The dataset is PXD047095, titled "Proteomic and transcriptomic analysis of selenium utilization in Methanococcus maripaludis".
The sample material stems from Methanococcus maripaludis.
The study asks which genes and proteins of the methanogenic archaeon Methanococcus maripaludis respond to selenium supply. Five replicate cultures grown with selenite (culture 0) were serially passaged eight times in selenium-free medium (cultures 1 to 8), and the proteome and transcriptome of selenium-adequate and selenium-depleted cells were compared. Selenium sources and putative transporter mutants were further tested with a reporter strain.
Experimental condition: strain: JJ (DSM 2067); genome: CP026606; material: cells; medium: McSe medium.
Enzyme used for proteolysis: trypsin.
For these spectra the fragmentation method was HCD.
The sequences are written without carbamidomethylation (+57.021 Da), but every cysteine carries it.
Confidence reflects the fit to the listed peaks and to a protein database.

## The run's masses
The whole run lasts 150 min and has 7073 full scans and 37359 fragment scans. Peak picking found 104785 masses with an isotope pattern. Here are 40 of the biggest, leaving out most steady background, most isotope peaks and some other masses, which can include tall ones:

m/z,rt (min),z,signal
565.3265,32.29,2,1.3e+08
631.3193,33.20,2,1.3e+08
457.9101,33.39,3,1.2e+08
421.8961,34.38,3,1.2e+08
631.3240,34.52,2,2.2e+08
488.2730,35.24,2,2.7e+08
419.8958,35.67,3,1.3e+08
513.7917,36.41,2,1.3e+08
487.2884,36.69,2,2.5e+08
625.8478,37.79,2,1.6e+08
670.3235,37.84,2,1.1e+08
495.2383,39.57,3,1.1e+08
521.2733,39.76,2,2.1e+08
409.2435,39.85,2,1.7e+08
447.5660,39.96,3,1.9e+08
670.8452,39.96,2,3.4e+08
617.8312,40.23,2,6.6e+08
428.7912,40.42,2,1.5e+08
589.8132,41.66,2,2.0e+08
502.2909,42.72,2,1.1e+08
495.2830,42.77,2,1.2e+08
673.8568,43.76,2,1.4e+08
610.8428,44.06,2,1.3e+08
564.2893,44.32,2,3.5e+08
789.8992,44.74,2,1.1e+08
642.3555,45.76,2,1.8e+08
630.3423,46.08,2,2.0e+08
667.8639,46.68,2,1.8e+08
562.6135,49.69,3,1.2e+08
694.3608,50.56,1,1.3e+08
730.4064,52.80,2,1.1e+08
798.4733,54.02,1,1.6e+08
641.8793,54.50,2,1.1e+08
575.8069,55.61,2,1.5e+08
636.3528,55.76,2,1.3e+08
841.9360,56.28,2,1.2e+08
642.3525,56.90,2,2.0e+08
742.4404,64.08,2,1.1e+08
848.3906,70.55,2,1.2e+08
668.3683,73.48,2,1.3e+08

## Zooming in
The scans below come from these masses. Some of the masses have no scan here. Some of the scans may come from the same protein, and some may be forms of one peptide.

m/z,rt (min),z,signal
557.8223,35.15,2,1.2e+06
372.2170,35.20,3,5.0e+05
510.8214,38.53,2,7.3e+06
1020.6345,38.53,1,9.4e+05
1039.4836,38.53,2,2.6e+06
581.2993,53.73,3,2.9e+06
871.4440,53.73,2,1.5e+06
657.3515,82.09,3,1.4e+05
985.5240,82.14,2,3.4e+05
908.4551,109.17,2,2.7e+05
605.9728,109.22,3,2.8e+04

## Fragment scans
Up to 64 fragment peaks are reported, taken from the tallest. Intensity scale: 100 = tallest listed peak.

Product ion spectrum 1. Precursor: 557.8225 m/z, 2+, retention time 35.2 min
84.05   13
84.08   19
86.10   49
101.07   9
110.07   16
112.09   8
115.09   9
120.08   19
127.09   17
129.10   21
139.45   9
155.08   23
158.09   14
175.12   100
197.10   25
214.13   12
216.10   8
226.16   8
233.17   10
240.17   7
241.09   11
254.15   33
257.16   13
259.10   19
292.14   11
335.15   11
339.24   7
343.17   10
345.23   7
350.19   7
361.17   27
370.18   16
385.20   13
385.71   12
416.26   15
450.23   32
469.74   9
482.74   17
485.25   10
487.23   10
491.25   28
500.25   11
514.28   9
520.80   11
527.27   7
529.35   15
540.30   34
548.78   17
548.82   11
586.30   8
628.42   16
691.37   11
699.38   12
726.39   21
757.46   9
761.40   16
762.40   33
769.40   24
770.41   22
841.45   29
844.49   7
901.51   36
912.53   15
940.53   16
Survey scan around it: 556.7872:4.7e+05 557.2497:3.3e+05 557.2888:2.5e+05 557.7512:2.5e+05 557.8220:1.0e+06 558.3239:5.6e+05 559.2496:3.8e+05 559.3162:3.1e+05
Assignments:
  175.12 y1
  345.23 y3
  416.26 y4
  529.35 y5
  628.42 y6
  757.46 y7
  844.49 y8
  901.51 y9
  214.13 b2
  487.23 b5
  586.30 b6
  699.38 b7
  350.19 b7²⁺
  770.41 b8
  385.71 b8²⁺
  841.45 b9
  940.53 b10
  158.09 y1-NH3
  257.16 y2-NH3
  520.80 y10-NH3²⁺
  197.10 b2-NH3
  912.53 a10
  548.82 precursor-H2O²⁺
  84.05 immonium E-H2O
  86.10 immonium L/I
  112.09 immonium R-NH3
Plausible peptides:
1. GRGSEVLAAVR [high, 99%]

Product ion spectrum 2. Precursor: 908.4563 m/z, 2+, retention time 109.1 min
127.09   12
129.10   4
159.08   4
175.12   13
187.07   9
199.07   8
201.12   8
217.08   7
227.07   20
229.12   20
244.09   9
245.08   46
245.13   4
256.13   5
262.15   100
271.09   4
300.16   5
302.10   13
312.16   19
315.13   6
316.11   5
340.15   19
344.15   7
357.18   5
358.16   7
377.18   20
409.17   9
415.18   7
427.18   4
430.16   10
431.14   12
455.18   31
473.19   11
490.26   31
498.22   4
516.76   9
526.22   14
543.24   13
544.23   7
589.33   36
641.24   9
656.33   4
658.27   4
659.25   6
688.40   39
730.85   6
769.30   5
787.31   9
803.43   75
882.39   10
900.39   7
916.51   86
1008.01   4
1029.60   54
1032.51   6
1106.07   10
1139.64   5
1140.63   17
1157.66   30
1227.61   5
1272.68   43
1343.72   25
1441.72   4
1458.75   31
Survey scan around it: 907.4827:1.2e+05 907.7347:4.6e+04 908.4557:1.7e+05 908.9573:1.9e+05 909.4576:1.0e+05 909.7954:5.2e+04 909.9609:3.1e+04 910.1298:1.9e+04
Assignments:
  175.12 y1
  262.15 y2
  377.18 y3
  490.26 y4
  589.33 y5
  688.40 y6
  803.43 y7
  916.51 y8
  1029.60 y9
  1157.66 y10
  1272.68 y11
  1343.72 y12
  1458.75 y13
  245.08 b2
  358.16 b3
  473.19 b4
  544.23 b5
  659.25 b6
  787.31 b7
  900.39 b8
  245.13 y2-NH3
  1139.64 y10-H2O
  1140.63 y10-NH3
  1441.72 y13-NH3
  227.07 b2-H2O
  340.15 b3-H2O
  455.18 b4-H2O
  526.22 b5-H2O
  641.24 b6-H2O
  769.30 b7-H2O
  882.39 b8-H2O
  217.08 a2
  159.08 internal DA-CO
  187.07 internal DA
  201.12 internal DI-CO
  229.12 internal DI
  244.09 internal DQ
  300.16 internal IDA
  302.10 internal DAD
  315.13 internal ADQ
  344.15 internal DID
  357.18 internal DQL
  415.18 internal DIDA
  430.16 internal DADQ
Plausible peptides:
1. EDIDADQLIDVVLDSR [high, 99%]

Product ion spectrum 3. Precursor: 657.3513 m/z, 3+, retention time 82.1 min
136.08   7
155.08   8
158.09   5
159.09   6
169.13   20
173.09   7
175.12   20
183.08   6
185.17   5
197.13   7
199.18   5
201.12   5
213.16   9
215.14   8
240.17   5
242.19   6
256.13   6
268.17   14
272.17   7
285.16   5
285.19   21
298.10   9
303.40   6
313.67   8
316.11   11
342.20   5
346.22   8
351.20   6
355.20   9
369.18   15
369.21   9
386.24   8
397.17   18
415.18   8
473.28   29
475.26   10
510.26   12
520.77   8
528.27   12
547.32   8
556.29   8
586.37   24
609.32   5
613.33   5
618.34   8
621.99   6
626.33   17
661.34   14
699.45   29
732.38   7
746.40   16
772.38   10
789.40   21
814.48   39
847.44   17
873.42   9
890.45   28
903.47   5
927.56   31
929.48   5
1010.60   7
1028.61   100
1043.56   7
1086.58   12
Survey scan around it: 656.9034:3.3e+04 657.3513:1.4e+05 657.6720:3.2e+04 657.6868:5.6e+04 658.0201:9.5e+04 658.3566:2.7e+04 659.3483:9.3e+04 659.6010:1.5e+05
Assignments:
  175.12 y1
  346.22 y2
  475.26 y3
  661.34 y4
  732.38 y5
  789.40 y6
  890.45 y7
  1086.58 y9
  316.11 b3
  415.18 b4
  528.27 b5
  158.09 y1-NH3
  772.38 y6-NH3
  873.42 y7-NH3
  183.08 b2-H2O
  298.10 b3-H2O
  397.17 b4-H2O
  510.26 b5-H2O
  609.32 b6-H2O
  173.09 a2
  256.13 internal TGP
  355.20 internal VTGP
  159.09 immonium W
Plausible peptides:
1. EADVLVVTGPVTGAWEK(+43.01)R [fairly high, 90%]

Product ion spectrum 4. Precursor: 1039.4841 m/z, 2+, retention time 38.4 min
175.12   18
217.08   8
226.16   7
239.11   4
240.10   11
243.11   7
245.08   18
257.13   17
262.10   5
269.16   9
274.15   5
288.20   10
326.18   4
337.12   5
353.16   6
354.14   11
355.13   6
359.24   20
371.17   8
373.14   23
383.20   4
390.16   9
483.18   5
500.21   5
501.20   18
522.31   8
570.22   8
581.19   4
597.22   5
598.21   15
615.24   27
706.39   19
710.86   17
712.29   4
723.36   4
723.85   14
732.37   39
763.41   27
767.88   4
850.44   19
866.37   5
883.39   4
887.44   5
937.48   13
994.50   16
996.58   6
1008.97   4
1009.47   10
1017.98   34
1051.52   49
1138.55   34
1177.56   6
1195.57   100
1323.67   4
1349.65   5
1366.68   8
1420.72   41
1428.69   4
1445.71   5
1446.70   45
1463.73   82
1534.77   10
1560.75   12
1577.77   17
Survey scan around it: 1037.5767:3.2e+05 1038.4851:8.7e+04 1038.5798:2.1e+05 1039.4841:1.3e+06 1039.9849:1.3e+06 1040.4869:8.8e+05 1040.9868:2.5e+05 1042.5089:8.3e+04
Assignments:
  175.12 y1
  288.20 y2
  359.24 y3
  522.31 y4
  706.39 y6
  763.41 y7
  850.44 y8
  937.48 y9
  994.50 y10
  1051.52 y11
  1138.55 y12
  1195.57 y13
  1366.68 y14
  1463.73 y15
  732.37 y15²⁺
  1577.77 y16
  245.08 b2
  373.14 b3
  501.20 b4
  615.24 b5
  712.29 b6
  883.39 b7
  1177.56 y13-H2O
  1349.65 y14-NH3
  1445.71 y15-H2O
  1446.70 y15-NH3
  723.36 y15-H2O²⁺
  723.85 y15-NH3²⁺
  1560.75 y16-NH3
  355.13 b3-H2O
  483.18 b4-H2O
  597.22 b5-H2O
  598.21 b5-NH3
  866.37 b7-NH3
  217.08 a2
  243.11 internal QN
  257.13 internal QQ
  269.16 internal PK(+43.01)
  326.18 internal PK(+43.01)G
  371.17 internal QQN
  383.20 internal NPK(+43.01)
  500.21 internal EQQN
Plausible peptides:
1. DEQQNPK(+43.01)GSGGSSGPSYAIR [fairly high, 90%]

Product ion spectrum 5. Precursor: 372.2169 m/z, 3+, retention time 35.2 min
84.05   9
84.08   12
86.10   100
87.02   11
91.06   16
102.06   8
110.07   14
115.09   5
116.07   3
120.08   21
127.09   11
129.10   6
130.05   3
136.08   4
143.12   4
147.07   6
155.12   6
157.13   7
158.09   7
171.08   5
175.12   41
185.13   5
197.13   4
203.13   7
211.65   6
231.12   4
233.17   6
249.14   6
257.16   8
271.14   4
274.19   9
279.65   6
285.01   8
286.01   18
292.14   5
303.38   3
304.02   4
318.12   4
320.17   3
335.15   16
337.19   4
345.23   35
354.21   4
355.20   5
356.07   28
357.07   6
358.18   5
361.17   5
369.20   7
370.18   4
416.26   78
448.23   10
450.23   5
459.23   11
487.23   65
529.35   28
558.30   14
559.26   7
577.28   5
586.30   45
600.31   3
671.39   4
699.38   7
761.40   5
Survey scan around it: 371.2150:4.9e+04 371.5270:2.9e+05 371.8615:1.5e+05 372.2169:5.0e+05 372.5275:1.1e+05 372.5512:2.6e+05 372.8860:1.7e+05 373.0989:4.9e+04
Same neutral mass as scan 1, in a different charge state and at about the same time. The peaks in common include scan 1's b5, b6, b7, y1, y3, y4 and y5.
Assignments:
  175.12 y1
  274.19 y2
  345.23 y3
  416.26 y4
  529.35 y5
  358.18 b4
  487.23 b5
  586.30 b6
  699.38 b7
  158.09 y1-NH3
  257.16 y2-NH3
  459.23 a5
  558.30 a6
  671.39 a7
  157.13 internal LA-CO
  185.13 internal LA
  84.05 immonium E-H2O
  86.10 immonium L/I
  102.06 immonium E
Plausible peptides:
1. GRGSEVLAAVR [high, 99%]

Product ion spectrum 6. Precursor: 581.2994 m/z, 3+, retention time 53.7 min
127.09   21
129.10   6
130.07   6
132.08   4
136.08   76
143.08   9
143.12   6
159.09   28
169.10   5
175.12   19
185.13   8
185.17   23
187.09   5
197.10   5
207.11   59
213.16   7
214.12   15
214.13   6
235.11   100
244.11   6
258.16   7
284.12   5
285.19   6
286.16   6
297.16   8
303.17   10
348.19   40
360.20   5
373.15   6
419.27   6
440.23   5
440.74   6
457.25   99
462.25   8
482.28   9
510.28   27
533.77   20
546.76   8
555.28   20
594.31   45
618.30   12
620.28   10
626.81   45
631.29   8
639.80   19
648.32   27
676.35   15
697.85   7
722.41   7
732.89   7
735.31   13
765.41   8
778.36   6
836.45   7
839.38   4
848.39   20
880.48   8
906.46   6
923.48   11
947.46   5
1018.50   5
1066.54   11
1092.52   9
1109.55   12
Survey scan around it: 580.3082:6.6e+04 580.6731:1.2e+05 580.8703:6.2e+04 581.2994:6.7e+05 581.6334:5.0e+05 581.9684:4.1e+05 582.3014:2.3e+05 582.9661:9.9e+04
Assignments:
  175.12 y1
  360.20 y3
  457.25 y4
  594.31 y5
  765.41 y6
  836.45 y7
  923.48 y8
  462.25 y8²⁺
  1109.55 y10
  555.28 y10²⁺
  648.32 y11²⁺
  697.85 y12²⁺
  235.11 b2
  348.19 b3
  440.23 y4-NH3
  906.46 y8-NH3
  1092.52 y10-NH3
  546.76 y10-NH3²⁺
  639.80 y11-NH3²⁺
  207.11 a2
  185.13 internal AL
  185.17 internal LV-CO
  213.16 internal LV
  244.11 internal WG
  258.16 internal VW-CO
  286.16 internal VW
  373.15 internal WGE
  136.08 immonium Y
  159.09 immonium W
Plausible peptides:
1. YALVWGESAK(+43.01)HPGQR [fairly high, 90%]

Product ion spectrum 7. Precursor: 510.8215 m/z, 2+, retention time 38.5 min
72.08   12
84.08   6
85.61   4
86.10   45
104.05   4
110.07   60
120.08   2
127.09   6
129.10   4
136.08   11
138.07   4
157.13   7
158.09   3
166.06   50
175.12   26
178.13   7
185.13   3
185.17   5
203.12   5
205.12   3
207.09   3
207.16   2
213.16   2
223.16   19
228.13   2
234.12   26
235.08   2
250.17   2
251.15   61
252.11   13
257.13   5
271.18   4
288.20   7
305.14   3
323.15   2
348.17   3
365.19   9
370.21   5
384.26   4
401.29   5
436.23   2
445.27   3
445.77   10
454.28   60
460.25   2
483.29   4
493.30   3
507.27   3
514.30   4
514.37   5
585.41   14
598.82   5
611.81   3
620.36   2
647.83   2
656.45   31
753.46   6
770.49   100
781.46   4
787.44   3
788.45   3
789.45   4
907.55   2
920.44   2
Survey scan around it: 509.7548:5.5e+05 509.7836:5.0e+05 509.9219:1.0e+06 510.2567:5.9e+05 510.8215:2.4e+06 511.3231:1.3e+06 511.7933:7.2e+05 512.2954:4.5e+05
Assignments:
  175.12 y1
  288.20 y2
  401.29 y3
  514.37 y4
  585.41 y5
  656.45 y6
  770.49 y7
  907.55 y8
  454.28 y8²⁺
  251.15 b2
  365.19 b3
  436.23 b4
  507.27 b5
  158.09 y1-NH3
  271.18 y2-NH3
  384.26 y3-NH3
  753.46 y7-NH3
  445.77 y8-NH3²⁺
  348.17 b3-NH3
  223.16 a2
  157.13 internal AI-CO
  185.13 internal AI
  252.11 internal HN
  257.13 internal NAA
  323.15 internal HNA
  370.21 internal NAAI
  86.10 immonium L/I
  110.07 immonium H
Plausible peptides:
1. IHNAAILIR [high, 99%]

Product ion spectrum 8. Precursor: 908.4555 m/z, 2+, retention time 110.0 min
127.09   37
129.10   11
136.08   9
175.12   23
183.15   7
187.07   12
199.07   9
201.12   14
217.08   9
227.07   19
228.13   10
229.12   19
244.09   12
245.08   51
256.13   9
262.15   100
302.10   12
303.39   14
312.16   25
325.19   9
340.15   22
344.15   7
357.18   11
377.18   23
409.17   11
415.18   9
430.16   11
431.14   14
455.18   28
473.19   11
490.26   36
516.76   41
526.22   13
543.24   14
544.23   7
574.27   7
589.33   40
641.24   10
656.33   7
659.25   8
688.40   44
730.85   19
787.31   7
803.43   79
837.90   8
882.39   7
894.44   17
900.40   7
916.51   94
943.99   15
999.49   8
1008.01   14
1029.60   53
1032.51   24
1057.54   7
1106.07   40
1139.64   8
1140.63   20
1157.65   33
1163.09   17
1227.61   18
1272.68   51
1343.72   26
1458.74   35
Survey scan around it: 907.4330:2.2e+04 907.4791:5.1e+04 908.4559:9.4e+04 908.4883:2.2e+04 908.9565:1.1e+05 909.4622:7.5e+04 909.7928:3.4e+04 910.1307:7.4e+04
Same precursor as scan 2. Recurring here: that scan's y6, y7, y8, y9, y10, y11, y12 and y13.
Assignments:
  175.12 y1
  262.15 y2
  377.18 y3
  490.26 y4
  589.33 y5
  688.40 y6
  803.43 y7
  916.51 y8
  1029.60 y9
  1157.65 y10
  1272.68 y11
  1343.72 y12
  1458.74 y13
  245.08 b2
  473.19 b4
  544.23 b5
  659.25 b6
  787.31 b7
  900.40 b8
  1139.64 y10-H2O
  1140.63 y10-NH3
  227.07 b2-H2O
  340.15 b3-H2O
  455.18 b4-H2O
  526.22 b5-H2O
  641.24 b6-H2O
  882.39 b8-H2O
  217.08 a2
  187.07 internal DA
  201.12 internal DI-CO
  229.12 internal DI
  244.09 internal DQ
  302.10 internal DAD
  344.15 internal DID
  357.18 internal DQL
  415.18 internal DIDA
  430.16 internal DADQ
Plausible peptides:
1. EDIDADQLIDVVLDSR [high, 99%]

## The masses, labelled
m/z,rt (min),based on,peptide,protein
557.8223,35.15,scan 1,GRGSEVLAAVR,GTPase Obg (A0A2L1CBQ4)
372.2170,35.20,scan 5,GRGSEVLAAVR,GTPase Obg (A0A2L1CBQ4)
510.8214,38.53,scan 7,IHNAAILIR,GTPase Obg (A0A2L1CBQ4)
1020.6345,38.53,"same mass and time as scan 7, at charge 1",IHNAAILIR,GTPase Obg (A0A2L1CBQ4)
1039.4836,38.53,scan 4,DEQQNPK(+43.01)GSGGSSGPSYAIR,GTPase Obg (A0A2L1CBQ4)
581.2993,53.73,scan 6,YALVWGESAK(+43.01)HPGQR,GTPase Obg (A0A2L1CBQ4)
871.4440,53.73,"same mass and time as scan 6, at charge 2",YALVWGESAK(+43.01)HPGQR,GTPase Obg (A0A2L1CBQ4)
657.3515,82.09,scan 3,EADVLVVTGPVTGAWEK(+43.01)R,Energy-converting hydrogenase A subunit N (A0A7J9S3E1)
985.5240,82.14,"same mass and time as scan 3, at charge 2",EADVLVVTGPVTGAWEK(+43.01)R,Energy-converting hydrogenase A subunit N (A0A7J9S3E1)
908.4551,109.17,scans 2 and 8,EDIDADQLIDVVLDSR,GTPase Obg (A0A2L1CBQ4)
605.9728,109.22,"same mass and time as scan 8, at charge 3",EDIDADQLIDVVLDSR,GTPase Obg (A0A2L1CBQ4)

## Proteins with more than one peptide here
- Scans 1, 2, 4, 5, 6, 7 and 8: 5 peptides of GTPase Obg (obg_2, A0A2L1CBQ4). These scans cover residues 44-63, 133-143, 216-240 and 339-353 of its 374 residues.